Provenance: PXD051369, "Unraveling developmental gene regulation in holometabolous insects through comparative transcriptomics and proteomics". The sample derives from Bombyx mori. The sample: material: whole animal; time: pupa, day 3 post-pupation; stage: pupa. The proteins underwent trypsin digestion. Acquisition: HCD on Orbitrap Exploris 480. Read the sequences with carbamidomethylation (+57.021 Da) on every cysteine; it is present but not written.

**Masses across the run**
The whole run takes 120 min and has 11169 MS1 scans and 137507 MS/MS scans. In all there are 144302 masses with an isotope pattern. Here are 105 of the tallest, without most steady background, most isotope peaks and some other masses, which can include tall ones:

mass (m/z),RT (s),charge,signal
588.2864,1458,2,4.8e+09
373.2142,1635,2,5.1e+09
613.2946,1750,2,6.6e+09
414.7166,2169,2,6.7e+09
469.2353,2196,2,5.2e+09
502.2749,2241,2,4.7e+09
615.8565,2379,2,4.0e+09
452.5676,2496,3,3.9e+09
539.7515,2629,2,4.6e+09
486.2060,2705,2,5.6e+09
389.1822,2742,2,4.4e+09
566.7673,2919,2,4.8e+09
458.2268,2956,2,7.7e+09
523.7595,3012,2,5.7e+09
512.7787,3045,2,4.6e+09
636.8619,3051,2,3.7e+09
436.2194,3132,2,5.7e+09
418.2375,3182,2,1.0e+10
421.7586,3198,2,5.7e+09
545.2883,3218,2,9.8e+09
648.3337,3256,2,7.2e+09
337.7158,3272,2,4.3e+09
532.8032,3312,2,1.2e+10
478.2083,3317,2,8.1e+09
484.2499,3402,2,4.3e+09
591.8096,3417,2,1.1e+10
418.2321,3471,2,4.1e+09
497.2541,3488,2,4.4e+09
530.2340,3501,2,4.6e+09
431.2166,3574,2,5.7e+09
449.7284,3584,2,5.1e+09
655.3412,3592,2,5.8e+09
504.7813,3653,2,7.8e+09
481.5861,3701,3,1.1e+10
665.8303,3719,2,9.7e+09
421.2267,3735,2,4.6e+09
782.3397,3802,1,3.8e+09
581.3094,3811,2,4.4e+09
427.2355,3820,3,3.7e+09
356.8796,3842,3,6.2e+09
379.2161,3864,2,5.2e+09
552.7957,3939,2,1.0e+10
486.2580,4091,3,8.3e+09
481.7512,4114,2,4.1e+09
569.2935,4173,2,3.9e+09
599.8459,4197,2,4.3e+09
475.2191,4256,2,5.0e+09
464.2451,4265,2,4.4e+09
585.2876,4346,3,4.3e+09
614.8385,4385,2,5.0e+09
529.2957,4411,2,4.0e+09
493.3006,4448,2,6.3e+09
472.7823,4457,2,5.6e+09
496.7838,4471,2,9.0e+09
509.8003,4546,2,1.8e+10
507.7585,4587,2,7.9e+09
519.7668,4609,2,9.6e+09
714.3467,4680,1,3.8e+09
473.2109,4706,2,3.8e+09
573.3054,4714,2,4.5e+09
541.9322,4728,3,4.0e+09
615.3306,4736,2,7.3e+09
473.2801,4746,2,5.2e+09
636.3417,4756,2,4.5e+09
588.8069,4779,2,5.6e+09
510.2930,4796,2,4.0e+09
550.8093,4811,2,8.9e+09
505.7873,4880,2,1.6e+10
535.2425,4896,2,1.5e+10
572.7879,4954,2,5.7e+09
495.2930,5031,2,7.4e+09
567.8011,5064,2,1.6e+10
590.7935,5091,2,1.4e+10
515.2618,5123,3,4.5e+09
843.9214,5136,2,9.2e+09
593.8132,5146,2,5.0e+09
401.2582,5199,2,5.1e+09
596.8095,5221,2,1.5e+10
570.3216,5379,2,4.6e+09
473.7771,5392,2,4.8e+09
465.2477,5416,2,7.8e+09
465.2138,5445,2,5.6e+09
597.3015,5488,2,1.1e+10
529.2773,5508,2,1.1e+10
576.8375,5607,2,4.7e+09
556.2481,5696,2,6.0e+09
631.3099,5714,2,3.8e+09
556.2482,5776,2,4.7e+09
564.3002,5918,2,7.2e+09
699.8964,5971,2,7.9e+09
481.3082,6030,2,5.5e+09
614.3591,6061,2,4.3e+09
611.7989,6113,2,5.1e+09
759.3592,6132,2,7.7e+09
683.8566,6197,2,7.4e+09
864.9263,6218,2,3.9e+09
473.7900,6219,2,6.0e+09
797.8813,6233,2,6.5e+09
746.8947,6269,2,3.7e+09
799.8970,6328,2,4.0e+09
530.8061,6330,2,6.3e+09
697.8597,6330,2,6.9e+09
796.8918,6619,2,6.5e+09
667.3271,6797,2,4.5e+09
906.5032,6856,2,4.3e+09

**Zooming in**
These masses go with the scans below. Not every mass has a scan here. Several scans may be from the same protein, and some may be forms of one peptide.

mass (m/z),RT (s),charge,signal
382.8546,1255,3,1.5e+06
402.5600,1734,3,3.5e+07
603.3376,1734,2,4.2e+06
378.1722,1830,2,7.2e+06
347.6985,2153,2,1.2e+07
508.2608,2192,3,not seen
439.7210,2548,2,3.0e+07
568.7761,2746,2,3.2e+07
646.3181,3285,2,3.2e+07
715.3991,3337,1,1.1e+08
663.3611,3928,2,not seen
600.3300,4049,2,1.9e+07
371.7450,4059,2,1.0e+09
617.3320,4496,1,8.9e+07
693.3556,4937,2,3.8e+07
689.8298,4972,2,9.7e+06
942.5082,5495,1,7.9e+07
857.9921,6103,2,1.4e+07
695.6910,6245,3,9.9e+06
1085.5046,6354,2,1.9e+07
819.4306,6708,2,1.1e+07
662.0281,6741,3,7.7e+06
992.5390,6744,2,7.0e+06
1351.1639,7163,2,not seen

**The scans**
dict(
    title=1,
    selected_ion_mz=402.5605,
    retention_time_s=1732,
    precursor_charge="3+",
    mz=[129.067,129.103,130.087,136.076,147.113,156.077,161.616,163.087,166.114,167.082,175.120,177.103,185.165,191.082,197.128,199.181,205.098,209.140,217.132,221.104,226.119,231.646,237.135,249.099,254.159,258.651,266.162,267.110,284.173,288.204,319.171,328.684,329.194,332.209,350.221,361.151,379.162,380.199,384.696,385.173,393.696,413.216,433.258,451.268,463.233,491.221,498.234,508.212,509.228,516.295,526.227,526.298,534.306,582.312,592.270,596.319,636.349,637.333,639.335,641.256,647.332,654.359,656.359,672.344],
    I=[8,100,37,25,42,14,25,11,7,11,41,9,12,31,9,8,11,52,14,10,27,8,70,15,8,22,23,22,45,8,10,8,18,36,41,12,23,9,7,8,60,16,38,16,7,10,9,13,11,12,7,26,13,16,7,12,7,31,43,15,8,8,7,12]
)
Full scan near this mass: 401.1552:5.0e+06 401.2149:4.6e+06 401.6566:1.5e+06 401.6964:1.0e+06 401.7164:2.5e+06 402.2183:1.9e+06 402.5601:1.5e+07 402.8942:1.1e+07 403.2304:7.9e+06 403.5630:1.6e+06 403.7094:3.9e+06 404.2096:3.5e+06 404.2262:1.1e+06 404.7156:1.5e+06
Peptide matches: {"HVITTQIEHK": "99%"}
From: cysteine desulfurase (A0A8R2R6B3)
Peaks accounted for:
  147.113 y1
  284.173 y2
  413.216 y3
  526.298 y4
  654.359 y5
  237.135 b2
  350.221 b3
  451.268 b4
  129.103 y1-H2O
  130.087 y1-NH3
  266.162 y2-H2O
  636.349 y5-H2O
  637.333 y5-NH3
  319.171 y5-NH3^2
  332.209 b3-H2O
  433.258 b4-H2O
  217.132 b4-H2O^2
  534.306 b5-H2O
  209.140 a2

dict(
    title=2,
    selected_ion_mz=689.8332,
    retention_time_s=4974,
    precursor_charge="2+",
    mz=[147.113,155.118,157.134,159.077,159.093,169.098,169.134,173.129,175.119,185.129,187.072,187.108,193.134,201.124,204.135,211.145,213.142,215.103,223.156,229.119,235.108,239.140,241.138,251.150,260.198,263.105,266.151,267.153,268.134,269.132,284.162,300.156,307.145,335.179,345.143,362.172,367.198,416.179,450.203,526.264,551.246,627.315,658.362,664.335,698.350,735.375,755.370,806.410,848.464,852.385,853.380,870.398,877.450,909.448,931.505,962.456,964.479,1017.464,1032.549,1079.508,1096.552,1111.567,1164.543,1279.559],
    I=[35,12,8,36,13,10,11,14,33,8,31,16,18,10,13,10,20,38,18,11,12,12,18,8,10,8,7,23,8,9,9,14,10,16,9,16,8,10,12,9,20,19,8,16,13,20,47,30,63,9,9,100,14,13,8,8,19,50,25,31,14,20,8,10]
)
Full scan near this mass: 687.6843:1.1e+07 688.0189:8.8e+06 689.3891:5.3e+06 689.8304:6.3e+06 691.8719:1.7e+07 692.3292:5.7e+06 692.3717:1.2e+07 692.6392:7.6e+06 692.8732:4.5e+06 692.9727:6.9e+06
Peptide matches: {"DAIDSAAALTDMGK": "99%"}
From: A disintegrin and metalloproteinase with thrombospondin motifs like (ADAMTS-L, Q5W7F3)
Peaks accounted for:
  147.113 y1
  204.135 y2
  335.179 y3
  450.203 y4
  551.246 y5
  664.335 y6
  735.375 y7
  806.410 y8
  877.450 y9
  964.479 y10
  1079.508 y11
  187.072 b2
  300.156 b3
  187.108 y2-NH3
  159.077 a2
  345.143 int. DSAA

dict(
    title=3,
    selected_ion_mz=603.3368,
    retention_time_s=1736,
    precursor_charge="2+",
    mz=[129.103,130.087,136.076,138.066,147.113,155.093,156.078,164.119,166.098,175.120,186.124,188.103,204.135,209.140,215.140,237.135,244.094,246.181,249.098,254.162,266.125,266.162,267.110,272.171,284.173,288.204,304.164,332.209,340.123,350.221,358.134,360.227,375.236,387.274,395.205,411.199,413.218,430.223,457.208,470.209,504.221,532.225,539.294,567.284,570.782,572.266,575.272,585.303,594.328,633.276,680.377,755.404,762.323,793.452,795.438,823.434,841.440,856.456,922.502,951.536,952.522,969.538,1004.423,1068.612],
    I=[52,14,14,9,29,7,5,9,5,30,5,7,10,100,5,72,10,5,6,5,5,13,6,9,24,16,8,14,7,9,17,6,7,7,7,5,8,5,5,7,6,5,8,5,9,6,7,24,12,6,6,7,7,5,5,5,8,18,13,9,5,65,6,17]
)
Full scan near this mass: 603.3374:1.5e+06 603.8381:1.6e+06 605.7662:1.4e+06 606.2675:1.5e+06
The same neutral mass as scan 1, in a different charge state and at about the same time. The peaks in common include scan 1's b2, b3, y1, y2 and y3.
Peptide matches: {"HVITTQIEHK": "99%"}
From: cysteine desulfurase (A0A8R2R6B3)
Peaks accounted for:
  147.113 y1
  284.173 y2
  413.218 y3
  755.404 y6
  856.456 y7
  969.538 y8
  1068.612 y9
  237.135 b2
  350.221 b3
  680.377 b6
  793.452 b7
  922.502 b8
  129.103 y1-H2O
  130.087 y1-NH3
  266.162 y2-H2O
  395.205 y3-H2O
  951.536 y8-H2O
  952.522 y8-NH3
  332.209 b3-H2O
  209.140 a2
  594.328 p-H2O^2
  215.140 int. IT
  249.098 int. EH-H2O
  267.110 int. EH

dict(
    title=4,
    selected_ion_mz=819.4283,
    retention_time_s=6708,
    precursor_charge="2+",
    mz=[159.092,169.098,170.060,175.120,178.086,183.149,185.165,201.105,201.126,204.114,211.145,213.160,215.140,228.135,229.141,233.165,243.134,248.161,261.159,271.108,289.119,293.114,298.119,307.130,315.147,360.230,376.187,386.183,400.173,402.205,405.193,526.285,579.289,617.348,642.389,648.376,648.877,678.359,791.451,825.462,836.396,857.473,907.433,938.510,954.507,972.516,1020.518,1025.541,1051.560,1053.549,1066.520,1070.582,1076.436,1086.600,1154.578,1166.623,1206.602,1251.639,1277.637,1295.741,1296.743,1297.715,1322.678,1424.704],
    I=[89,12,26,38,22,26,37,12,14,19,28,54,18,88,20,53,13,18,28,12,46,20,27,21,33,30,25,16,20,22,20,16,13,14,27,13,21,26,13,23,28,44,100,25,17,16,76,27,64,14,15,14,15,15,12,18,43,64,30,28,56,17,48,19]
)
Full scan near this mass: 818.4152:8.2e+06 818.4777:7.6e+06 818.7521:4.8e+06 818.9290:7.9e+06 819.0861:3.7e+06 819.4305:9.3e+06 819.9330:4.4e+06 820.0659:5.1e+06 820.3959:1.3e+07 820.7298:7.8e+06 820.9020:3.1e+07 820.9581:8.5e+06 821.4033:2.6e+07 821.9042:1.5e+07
Peptide matches: unassigned
Part of the spectrum fits: VLFAWIAQETTAMR/2 at m/z 818.93, with y1 175.120, b2 213.160, b3 360.230, y5 579.289, b5 617.348, y7 836.396, y8 907.433, y9 1020.518, y11 1277.637, y12 1424.704

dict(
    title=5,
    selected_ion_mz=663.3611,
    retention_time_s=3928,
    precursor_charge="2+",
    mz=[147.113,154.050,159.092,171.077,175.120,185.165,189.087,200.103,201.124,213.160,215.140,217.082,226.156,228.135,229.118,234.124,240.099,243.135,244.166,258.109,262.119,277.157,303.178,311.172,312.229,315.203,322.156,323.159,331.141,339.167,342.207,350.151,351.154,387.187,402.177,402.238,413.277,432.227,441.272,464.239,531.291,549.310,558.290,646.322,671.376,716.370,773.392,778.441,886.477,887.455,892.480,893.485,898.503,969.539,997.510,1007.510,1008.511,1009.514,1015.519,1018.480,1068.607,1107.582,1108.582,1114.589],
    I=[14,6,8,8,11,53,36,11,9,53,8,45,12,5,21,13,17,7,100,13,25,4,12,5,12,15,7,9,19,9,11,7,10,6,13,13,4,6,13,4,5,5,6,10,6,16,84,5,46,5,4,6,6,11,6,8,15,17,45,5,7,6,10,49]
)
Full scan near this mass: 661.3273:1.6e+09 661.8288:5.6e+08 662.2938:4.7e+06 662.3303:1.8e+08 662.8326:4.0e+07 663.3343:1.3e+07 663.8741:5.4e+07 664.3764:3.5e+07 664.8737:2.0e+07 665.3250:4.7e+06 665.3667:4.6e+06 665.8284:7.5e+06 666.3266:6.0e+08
Peptide matches: {"EQVANLINAEPK": "90%"}
From: cysteine desulfurase (A0A8R2R6B3)
Peaks accounted for:
  147.113 y1
  244.166 y2
  558.290 y5
  671.376 y6
  898.503 y8
  969.539 y9
  1068.607 y10
  258.109 b2
  226.156 y2-H2O
  240.099 b2-H2O
  339.167 b3-H2O
Likely also present: VIVEIGGQVEQR/2 at m/z 663.87, with y1 175.120, b2 213.160, y2 303.178, b3 312.229, b4 441.272, y4 531.291, y6 716.370, y7 773.392, y8 886.477, y9 1015.519, y10 1114.589

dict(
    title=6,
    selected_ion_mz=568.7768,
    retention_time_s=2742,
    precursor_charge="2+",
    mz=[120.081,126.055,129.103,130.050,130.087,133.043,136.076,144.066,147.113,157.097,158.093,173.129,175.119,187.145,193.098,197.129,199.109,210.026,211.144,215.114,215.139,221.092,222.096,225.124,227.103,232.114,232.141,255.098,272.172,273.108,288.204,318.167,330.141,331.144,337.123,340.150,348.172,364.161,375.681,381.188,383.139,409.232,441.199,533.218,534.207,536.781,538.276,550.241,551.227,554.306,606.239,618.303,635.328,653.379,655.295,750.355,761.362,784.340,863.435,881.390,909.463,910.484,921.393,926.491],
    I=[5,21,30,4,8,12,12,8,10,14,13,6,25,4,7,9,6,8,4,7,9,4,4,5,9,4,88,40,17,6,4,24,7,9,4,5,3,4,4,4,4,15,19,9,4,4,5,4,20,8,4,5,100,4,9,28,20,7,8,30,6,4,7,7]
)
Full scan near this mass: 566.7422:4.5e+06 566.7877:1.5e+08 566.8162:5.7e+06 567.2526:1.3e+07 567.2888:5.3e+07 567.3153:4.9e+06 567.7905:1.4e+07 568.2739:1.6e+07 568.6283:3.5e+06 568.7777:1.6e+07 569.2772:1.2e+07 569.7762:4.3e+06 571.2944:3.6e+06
Peptide matches: {"GVVPESYEEK": "99%"}
From: Electron transfer flavoprotein-ubiquinone oxidoreductase (101743256, A0A8R1WJ30)
Peaks accounted for:
  147.113 y1
  655.295 y5
  784.340 y6
  881.390 y7
  441.199 y7^2
  157.097 b2
  130.087 y1-NH3
  129.103 a2
  606.239 int. PESYE
  136.076 immonium Y

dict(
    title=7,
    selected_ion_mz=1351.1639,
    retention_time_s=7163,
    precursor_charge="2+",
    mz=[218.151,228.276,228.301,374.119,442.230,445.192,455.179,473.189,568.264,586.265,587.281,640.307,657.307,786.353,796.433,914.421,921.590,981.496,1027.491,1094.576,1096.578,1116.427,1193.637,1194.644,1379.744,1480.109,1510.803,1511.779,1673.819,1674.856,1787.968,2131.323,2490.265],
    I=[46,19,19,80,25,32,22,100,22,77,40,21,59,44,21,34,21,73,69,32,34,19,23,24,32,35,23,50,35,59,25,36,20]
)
Peptide matches: no confident match

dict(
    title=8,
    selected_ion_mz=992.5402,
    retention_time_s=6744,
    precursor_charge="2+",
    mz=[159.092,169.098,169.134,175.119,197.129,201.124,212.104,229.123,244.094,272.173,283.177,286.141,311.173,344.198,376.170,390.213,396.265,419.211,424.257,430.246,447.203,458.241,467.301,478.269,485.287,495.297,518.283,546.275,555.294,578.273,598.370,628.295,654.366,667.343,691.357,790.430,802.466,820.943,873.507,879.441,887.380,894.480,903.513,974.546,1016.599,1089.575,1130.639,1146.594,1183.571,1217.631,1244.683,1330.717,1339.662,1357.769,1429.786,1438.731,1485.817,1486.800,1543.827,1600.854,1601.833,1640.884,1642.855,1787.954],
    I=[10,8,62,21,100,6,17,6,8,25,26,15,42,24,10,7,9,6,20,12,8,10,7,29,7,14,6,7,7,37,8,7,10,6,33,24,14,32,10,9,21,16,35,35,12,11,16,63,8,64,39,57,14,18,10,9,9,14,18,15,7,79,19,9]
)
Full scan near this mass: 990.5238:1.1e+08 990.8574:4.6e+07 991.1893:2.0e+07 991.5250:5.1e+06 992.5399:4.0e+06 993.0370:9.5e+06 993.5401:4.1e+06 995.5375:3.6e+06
Peptide matches: {"PVFPGGVLAGDTAGFLNVPR": "99%"}
From: Electron transfer flavoprotein-ubiquinone oxidoreductase (101743256, A0A8R1WJ30)
Peaks accounted for:
  175.119 y1
  272.173 y2
  485.287 y4
  598.370 y5
  802.466 y7
  974.546 y9
  1089.575 y10
  1146.594 y11
  1217.631 y12
  1330.717 y13
  1429.786 y14
  1486.800 y15
  1543.827 y16
  1640.884 y17
  820.943 y17^2
  1787.954 y18
  894.480 y18^2
  197.129 b2
  344.198 b3
  555.294 b6
  654.366 b7
  169.134 a2
  212.104 int. PGG
  244.094 int. AGD
  311.173 int. NVP
  424.257 int. LNVP
  495.297 int. PGGVLA

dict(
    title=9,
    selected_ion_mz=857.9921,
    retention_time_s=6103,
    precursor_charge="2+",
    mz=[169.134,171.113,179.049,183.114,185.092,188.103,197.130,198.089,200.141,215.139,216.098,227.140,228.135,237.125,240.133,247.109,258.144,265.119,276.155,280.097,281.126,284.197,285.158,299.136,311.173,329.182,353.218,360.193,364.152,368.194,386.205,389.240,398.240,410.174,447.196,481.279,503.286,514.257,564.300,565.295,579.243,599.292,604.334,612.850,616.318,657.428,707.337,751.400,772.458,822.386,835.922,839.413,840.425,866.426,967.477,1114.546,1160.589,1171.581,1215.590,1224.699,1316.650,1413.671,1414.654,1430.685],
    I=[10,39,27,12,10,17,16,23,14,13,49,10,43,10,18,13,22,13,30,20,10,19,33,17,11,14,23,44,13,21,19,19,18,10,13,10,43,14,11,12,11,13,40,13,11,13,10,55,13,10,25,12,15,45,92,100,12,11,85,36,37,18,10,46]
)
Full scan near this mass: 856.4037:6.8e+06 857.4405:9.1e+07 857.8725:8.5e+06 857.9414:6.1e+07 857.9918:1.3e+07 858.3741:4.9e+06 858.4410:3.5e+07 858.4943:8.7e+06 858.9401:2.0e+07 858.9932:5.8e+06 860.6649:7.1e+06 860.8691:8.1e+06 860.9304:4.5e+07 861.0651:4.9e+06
Peptide matches: {"ITYLPVQQN[Deamidated]GIINLK": "70%", "something unlisted": "30%"}
From: cysteine desulfurase (A0A8R2R6B3), if the peptide is right
Peaks accounted for:
  657.428 y6
  772.458 y7
  1224.699 y11
  612.850 y11^2
  215.139 b2
  604.334 y11-NH3^2
  197.130 b2-H2O
  360.193 b3-H2O

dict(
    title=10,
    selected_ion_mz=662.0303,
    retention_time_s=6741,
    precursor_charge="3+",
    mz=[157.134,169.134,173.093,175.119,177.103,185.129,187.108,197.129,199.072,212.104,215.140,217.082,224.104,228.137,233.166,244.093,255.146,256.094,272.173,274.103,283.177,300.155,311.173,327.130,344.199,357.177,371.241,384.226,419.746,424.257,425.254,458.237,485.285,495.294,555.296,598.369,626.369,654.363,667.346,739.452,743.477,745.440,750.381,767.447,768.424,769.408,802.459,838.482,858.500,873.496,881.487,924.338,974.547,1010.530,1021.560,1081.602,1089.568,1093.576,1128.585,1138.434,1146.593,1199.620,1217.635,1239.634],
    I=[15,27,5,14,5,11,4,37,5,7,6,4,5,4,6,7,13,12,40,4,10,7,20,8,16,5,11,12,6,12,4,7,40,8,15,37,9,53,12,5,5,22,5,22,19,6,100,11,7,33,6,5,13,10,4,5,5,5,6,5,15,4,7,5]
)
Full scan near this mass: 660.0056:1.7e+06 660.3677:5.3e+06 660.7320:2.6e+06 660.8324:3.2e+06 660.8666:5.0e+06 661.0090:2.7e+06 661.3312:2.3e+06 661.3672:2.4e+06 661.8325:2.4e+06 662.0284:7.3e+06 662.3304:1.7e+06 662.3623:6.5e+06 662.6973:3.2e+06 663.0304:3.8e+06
The same neutral mass as scan 8, in a different charge state and at about the same time. The peaks in common include scan 8's y2, y4, y5, y7, y9, y10, y11 and y12.
Peptide matches: {"PVFPGGVLAGDTAGFLNVPR": "99%"}
From: Electron transfer flavoprotein-ubiquinone oxidoreductase (101743256, A0A8R1WJ30)
Peaks accounted for:
  175.119 y1
  272.173 y2
  371.241 y3
  485.285 y4
  598.369 y5
  745.440 y6
  802.459 y7
  873.496 y8
  974.547 y9
  1089.568 y10
  1146.593 y11
  1217.635 y12
  197.129 b2
  344.199 b3
  555.296 b6
  654.363 b7
  767.447 b8
  838.482 b9
  1010.530 b11
  1239.634 b14
  255.146 y2-NH3
  1128.585 y11-H2O
  1199.620 y12-H2O
  1093.576 b12-H2O
  169.134 a2
  626.369 a7
  739.452 a8
  157.134 int. LA-CO
  173.093 int. TA
  185.129 int. LA
  199.072 int. DT-H2O
  212.104 int. PGG
  217.082 int. DT
  228.137 int. LN
  244.093 int. AGD
  256.094 int. GDT-H2O
  274.103 int. GDT
  311.173 int. NVP
  357.177 int. LAGD
  424.257 int. LNVP
  495.294 int. PGGVLA

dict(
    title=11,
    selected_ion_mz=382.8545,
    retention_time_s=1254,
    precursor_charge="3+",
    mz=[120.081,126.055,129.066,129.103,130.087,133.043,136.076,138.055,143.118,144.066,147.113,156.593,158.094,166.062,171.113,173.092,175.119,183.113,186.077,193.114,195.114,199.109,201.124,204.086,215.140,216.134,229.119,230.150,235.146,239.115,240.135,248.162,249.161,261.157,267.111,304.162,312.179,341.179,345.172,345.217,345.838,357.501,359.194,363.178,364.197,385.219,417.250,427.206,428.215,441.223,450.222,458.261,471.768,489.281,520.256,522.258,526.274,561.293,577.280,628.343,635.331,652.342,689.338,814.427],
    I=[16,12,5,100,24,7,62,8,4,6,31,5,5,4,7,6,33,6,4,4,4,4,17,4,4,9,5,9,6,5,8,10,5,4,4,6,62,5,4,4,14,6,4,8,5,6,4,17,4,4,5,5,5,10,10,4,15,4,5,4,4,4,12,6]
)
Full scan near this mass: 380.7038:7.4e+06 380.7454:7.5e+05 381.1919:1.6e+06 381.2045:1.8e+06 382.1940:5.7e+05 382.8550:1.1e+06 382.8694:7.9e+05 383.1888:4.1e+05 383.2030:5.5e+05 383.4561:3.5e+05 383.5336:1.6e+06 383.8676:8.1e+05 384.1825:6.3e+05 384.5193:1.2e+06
Peptide matches: unidentified
Part of the spectrum fits: TKEVYVDHR/3 at m/z 382.87, with y1 175.119, b2 230.150, y2 312.179, b3 359.194, y3 427.206, b4 458.261, y4 526.274, y5 689.338

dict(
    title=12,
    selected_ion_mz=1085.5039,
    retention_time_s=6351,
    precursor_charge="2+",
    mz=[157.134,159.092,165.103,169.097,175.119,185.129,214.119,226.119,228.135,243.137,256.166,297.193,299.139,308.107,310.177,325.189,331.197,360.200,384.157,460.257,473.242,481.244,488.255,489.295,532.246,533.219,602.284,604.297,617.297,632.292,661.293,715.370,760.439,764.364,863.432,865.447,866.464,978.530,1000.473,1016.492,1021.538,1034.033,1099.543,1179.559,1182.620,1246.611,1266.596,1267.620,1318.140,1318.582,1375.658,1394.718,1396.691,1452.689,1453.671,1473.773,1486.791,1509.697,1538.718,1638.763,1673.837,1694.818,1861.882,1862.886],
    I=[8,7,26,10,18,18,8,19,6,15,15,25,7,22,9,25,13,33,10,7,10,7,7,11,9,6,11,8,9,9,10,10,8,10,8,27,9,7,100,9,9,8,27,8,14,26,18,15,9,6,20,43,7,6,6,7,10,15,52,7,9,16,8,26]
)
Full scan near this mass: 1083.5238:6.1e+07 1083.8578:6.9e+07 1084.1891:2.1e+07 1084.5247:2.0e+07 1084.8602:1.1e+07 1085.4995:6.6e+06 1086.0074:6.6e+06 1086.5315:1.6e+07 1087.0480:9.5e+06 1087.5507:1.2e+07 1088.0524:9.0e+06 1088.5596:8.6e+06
Peptide matches: {"FCPAGVYEFVPLEEGDGQR": "99%"}
From: Electron transfer flavoprotein-ubiquinone oxidoreductase (101743256, A0A8R1WJ30)
Peaks accounted for:
  175.119 y1
  360.200 y3
  532.246 y5
  661.293 y6
  1000.473 y9
  1099.543 y10
  1246.611 y11
  1375.658 y12
  1538.718 y13
  1694.818 y15
  1862.886 y17
  308.107 b2
  533.219 b5
  632.292 b6
  1638.763 b14
  604.297 a6
  169.097 int. PA
  226.119 int. PAG
  228.135 int. AGV
  243.137 int. LE
  325.189 int. PAGV
  473.242 int. EFVP
  488.255 int. PAGVY
  617.297 int. PAGVYE

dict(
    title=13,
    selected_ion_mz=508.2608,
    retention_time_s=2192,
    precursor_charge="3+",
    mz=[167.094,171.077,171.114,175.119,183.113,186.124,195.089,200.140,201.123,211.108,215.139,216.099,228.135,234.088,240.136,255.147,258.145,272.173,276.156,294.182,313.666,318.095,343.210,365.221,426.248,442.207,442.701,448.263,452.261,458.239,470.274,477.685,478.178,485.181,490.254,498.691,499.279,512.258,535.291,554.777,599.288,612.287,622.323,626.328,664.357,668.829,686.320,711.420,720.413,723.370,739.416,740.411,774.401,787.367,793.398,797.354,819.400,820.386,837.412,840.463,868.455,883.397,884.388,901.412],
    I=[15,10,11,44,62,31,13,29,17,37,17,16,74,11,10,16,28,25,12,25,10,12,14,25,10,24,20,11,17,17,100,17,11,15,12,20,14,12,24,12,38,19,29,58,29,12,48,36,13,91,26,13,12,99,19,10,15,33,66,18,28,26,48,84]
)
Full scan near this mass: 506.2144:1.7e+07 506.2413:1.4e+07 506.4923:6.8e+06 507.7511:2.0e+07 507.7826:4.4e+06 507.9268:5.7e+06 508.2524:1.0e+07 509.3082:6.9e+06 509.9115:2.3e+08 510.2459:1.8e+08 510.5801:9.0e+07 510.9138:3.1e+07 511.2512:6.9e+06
Peptide matches: no confident match
Part of the spectrum fits: INTSSM[Oxidation]AFK/2 at m/z 507.75, with b2 228.135, y2 294.182, y3 365.221, y4 512.258, y5 599.288, y6 686.320, y7 787.367, y8 901.412

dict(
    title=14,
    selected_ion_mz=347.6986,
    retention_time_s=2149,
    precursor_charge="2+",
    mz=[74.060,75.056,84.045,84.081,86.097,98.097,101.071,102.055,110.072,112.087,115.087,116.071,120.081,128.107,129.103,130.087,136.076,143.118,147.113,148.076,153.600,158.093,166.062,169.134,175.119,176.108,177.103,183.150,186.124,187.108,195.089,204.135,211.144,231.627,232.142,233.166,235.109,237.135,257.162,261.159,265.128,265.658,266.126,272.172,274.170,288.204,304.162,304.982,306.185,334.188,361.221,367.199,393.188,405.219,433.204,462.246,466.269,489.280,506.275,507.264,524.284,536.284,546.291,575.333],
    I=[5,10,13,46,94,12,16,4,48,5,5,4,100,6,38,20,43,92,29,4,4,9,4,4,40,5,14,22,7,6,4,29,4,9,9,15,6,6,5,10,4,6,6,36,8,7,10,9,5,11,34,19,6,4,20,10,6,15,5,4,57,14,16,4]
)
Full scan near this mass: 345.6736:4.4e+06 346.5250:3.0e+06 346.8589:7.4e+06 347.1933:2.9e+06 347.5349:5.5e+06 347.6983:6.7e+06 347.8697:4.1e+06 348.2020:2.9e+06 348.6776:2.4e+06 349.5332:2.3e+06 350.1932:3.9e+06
Peptide matches: no peptide assigned

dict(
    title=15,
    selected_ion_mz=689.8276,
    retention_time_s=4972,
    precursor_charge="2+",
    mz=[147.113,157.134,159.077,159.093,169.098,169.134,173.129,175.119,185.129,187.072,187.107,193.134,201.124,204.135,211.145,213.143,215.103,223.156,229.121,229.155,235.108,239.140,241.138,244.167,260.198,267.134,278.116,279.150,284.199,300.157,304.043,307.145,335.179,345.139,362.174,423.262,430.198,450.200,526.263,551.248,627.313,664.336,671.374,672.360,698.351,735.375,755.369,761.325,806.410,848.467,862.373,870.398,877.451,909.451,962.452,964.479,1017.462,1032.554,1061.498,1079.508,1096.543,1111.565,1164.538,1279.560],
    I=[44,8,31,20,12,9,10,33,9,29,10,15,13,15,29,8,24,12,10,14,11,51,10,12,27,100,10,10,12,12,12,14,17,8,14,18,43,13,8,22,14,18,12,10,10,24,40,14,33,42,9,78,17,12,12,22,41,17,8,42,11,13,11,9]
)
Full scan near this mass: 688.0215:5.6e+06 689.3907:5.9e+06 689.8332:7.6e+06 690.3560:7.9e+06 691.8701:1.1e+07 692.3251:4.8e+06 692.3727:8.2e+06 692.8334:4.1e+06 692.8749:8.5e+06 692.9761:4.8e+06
The same precursor as scan 2 and at about the same time. The peaks in common include that scan's y4, y5, y6, y7, y8, y9, y10 and y11.
Peptide matches: {"DAIDSAAALTDMGK": "99%"}
From: A disintegrin and metalloproteinase with thrombospondin motifs like (ADAMTS-L, Q5W7F3)
Peaks accounted for:
  147.113 y1
  204.135 y2
  335.179 y3
  450.200 y4
  551.248 y5
  664.336 y6
  735.375 y7
  806.410 y8
  877.451 y9
  964.479 y10
  1079.508 y11
  187.072 b2
  300.157 b3
  187.107 y2-NH3
  1061.498 y11-H2O
  159.077 a2

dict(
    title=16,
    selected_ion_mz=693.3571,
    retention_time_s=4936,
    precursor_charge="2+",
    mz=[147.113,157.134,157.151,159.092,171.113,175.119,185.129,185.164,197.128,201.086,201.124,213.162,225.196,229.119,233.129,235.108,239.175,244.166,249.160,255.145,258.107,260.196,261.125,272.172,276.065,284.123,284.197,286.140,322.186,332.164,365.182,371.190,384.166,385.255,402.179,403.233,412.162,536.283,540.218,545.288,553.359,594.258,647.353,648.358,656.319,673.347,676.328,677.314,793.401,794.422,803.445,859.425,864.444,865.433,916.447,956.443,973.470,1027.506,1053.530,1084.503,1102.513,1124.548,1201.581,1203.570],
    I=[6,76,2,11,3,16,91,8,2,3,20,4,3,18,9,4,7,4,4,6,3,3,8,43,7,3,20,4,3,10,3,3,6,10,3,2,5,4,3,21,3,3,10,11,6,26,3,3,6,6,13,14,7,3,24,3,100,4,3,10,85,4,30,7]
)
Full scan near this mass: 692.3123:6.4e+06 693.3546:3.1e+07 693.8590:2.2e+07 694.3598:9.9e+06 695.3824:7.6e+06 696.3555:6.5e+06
Peptide matches: {"ALVEGGWQCLPR": "99%"}
From: Electron transfer flavoprotein-ubiquinone oxidoreductase (101743256, A0A8R1WJ30)
Peaks accounted for:
  175.119 y1
  272.172 y2
  385.255 y3
  545.288 y4
  673.347 y5
  859.425 y6
  916.447 y7
  973.470 y8
  1102.513 y9
  1201.581 y10
  185.129 b2
  284.197 b3
  255.145 y2-NH3
  656.319 y5-NH3
  956.443 y8-NH3
  1084.503 y9-H2O
  157.134 a2
  185.164 int. LV-CO
  201.124 int. VE-CO
  213.162 int. LV
  229.119 int. VE
  286.140 int. VEG
  402.179 int. QCL
  159.092 immonium W

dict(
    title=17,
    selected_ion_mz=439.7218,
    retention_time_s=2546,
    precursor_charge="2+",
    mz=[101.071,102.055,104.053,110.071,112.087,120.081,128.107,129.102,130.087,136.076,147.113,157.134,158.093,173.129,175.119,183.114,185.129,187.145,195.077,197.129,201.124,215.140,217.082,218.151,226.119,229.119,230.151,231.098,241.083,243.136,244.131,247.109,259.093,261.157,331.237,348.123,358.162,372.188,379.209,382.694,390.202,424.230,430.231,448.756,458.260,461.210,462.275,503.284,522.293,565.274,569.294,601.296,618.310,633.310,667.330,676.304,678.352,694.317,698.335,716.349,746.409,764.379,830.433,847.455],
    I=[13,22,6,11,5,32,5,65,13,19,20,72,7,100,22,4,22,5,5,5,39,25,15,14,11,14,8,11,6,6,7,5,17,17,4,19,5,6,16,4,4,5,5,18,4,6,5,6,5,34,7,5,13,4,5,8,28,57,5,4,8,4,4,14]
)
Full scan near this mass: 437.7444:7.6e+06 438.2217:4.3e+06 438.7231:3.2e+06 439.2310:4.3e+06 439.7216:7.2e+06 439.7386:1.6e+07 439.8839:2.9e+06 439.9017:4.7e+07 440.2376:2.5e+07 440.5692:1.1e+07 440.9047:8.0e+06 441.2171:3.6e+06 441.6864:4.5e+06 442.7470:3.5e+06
Peptide matches: {"ALEGEGFR": "70%", "something unlisted": "30%"}
From: cysteine desulfurase (A0A8R2R6B3), if the peptide is right
Peaks accounted for:
  175.119 y1
  379.209 y3
  565.274 y5
  694.317 y6
  185.129 b2
  158.093 y1-NH3
  676.304 y6-H2O
  157.134 a2
  102.055 immonium E
  112.087 immonium R-NH3
  120.081 immonium F
Likely also present: VEEITKDIENK/3 at m/z 439.90, with y1 147.113, b2 229.119, y2 261.157, b3 358.162, y3 390.202, y4 503.284, y5 618.310, y6 746.409, y7 847.455

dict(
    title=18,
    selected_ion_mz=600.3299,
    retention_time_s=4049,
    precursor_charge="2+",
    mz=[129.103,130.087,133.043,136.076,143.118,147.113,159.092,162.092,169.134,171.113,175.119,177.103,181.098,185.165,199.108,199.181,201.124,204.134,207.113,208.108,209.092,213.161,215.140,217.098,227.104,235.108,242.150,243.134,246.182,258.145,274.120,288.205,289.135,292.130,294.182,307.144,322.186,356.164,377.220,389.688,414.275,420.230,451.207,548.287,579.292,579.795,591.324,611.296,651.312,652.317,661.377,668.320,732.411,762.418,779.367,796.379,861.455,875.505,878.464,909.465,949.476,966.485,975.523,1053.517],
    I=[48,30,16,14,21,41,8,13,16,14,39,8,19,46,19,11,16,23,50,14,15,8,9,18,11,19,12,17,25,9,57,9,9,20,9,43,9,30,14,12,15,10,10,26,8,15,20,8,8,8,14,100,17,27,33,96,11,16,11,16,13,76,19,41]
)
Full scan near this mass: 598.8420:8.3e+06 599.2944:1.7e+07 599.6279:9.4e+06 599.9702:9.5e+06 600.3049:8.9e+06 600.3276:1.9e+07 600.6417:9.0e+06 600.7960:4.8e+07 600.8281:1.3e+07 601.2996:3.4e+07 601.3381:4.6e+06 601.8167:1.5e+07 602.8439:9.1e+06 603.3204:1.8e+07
Peptide matches: {"QPIEAIGAICK": "99%"}
From: cysteine desulfurase (A0A8R2R6B3)
Peaks accounted for:
  147.113 y1
  307.144 y2
  420.230 y3
  548.287 y5
  661.377 y6
  732.411 y7
  861.455 y8
  129.103 y1-H2O
  130.087 y1-NH3
  289.135 y2-H2O
  208.108 b2-H2O
  209.092 b2-NH3
  762.418 b8-H2O
  875.505 b9-H2O
  591.324 p-H2O^2
  133.043 immonium C(cam)

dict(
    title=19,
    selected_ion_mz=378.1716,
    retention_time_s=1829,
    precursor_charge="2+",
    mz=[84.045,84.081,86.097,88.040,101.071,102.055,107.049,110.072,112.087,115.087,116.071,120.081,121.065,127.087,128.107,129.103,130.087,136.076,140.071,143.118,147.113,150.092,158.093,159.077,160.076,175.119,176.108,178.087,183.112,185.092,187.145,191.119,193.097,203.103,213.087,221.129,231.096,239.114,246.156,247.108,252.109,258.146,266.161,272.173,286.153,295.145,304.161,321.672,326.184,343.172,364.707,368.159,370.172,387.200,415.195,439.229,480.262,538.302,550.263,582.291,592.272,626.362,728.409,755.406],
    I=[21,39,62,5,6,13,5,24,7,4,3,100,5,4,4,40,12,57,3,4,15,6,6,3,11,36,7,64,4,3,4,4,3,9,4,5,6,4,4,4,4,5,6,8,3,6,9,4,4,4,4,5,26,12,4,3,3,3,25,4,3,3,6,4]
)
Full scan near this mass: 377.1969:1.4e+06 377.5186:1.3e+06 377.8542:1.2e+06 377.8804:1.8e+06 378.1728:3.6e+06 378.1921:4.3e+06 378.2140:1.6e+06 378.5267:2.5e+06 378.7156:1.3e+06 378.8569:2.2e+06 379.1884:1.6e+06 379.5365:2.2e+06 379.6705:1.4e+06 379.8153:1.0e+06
Peptide matches: no confident match

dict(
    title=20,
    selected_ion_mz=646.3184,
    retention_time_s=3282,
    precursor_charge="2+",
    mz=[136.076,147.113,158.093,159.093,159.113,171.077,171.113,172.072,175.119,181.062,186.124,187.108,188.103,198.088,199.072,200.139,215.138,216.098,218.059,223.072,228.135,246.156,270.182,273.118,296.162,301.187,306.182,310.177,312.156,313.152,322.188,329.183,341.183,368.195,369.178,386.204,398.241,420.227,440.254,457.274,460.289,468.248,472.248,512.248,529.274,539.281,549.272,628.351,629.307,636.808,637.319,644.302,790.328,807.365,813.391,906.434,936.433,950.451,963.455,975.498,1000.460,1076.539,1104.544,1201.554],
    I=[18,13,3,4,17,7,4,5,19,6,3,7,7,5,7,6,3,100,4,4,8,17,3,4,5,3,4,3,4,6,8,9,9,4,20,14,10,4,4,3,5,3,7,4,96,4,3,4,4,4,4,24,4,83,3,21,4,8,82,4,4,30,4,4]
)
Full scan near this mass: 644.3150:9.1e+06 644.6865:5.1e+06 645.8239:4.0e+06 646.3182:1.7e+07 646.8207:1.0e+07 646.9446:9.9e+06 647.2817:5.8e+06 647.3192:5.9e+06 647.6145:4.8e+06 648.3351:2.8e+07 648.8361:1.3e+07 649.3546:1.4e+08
Peptide matches: {"TNLGVYDGPEAR": "99%"}
From: Electron transfer flavoprotein-ubiquinone oxidoreductase (101743256, A0A8R1WJ30)
Peaks accounted for:
  175.119 y1
  246.156 y2
  472.248 y4
  529.274 y5
  644.302 y6
  807.365 y7
  906.434 y8
  963.455 y9
  1076.539 y10
  216.098 b2
  329.183 b3
  386.204 b4
  158.093 y1-NH3
  512.248 y5-NH3
  198.088 b2-H2O
  199.072 b2-NH3
  312.156 b3-NH3
  368.195 b4-H2O
  369.178 b4-NH3
  468.248 b5-NH3
  188.103 a2
  301.187 a3
  637.319 p-H2O^2
  171.113 int. LG
  200.139 int. NL-CO
  228.135 int. NL
  270.182 int. LGV
  136.076 immonium Y

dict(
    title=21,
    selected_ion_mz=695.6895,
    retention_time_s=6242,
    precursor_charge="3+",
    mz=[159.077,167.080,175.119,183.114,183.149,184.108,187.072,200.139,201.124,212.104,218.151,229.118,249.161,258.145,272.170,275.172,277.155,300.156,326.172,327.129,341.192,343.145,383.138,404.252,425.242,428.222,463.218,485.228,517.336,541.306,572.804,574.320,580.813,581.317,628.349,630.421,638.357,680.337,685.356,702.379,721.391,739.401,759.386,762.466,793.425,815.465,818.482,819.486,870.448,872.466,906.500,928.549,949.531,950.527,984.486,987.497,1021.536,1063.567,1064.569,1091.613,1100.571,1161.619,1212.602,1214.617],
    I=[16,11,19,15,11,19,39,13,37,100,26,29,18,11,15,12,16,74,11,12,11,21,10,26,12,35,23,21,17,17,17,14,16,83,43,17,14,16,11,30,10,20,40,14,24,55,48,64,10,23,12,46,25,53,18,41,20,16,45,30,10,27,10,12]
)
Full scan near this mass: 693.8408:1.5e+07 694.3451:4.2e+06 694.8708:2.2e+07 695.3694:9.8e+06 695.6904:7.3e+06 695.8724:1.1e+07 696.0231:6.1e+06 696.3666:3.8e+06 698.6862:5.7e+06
Peptide matches: {"VPLDVNTMNIDLMSISGHK with an M+1 precursor": "99%"}
From: cysteine desulfurase (A0A8R2R6B3)
Peaks accounted for:
  341.192 y3
  428.222 y4
  541.306 y5
  628.349 y6
  759.386 y7
  872.466 y8
  987.497 y9
  1100.571 y10
  1214.617 y11
  425.242 b4
  638.357 b6
  739.401 b7
  870.448 b8
  984.486 b9
  1212.602 b11
  721.391 b7-H2O

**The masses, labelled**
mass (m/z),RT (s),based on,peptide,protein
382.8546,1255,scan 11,unknown,-
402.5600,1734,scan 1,HVITTQIEHK,cysteine desulfurase (A0A8R2R6B3)
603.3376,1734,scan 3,HVITTQIEHK,cysteine desulfurase (A0A8R2R6B3)
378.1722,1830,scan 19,unknown,-
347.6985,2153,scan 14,unknown,-
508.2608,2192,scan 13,unknown,-
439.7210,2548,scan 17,ALEGEGFR (uncertain),"cysteine desulfurase (A0A8R2R6B3), if the peptide is right"
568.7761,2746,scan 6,GVVPESYEEK,Electron transfer flavoprotein-ubiquinone oxidoreductase (A0A8R1WJ30)
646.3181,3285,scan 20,TNLGVYDGPEAR,Electron transfer flavoprotein-ubiquinone oxidoreductase (A0A8R1WJ30)
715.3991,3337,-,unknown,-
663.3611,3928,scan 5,EQVANLINAEPK,cysteine desulfurase (A0A8R2R6B3)
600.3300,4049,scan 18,QPIEAIGAICK,cysteine desulfurase (A0A8R2R6B3)
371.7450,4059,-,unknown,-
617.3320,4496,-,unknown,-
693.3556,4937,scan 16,ALVEGGWQCLPR,Electron transfer flavoprotein-ubiquinone oxidoreductase (A0A8R1WJ30)
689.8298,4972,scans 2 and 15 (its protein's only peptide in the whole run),DAIDSAAALTDMGK,ADAMTS-L (rests on one peptide)
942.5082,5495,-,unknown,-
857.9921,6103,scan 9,ITYLPVQQN[Deamidated]GIINLK (uncertain),"cysteine desulfurase (A0A8R2R6B3), if the peptide is right"
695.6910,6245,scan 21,VPLDVNTMNIDLMSISGHK with an M+1 precursor,cysteine desulfurase (A0A8R2R6B3)
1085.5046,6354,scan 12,FCPAGVYEFVPLEEGDGQR,Electron transfer flavoprotein-ubiquinone oxidoreductase (A0A8R1WJ30)
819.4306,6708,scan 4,unknown,-
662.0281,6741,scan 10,PVFPGGVLAGDTAGFLNVPR,Electron transfer flavoprotein-ubiquinone oxidoreductase (A0A8R1WJ30)
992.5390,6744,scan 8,PVFPGGVLAGDTAGFLNVPR,Electron transfer flavoprotein-ubiquinone oxidoreductase (A0A8R1WJ30)
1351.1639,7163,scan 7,unknown,-

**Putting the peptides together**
- Scans 1, 3, 5, 18 and 21: 4 peptides of cysteine desulfurase (A0A8R2R6B3). These scans cover residues 105-116, 145-154, 210-220 and 237-255 of its 454 residues. Scans 9 and 17 may belong here too.
- Scans 6, 8, 10, 12, 16 and 20: 5 peptides of Electron transfer flavoprotein-ubiquinone oxidoreductase (101743256, A0A8R1WJ30). These scans cover residues 356-387, 419-428 and 537-567 of its 606 residues.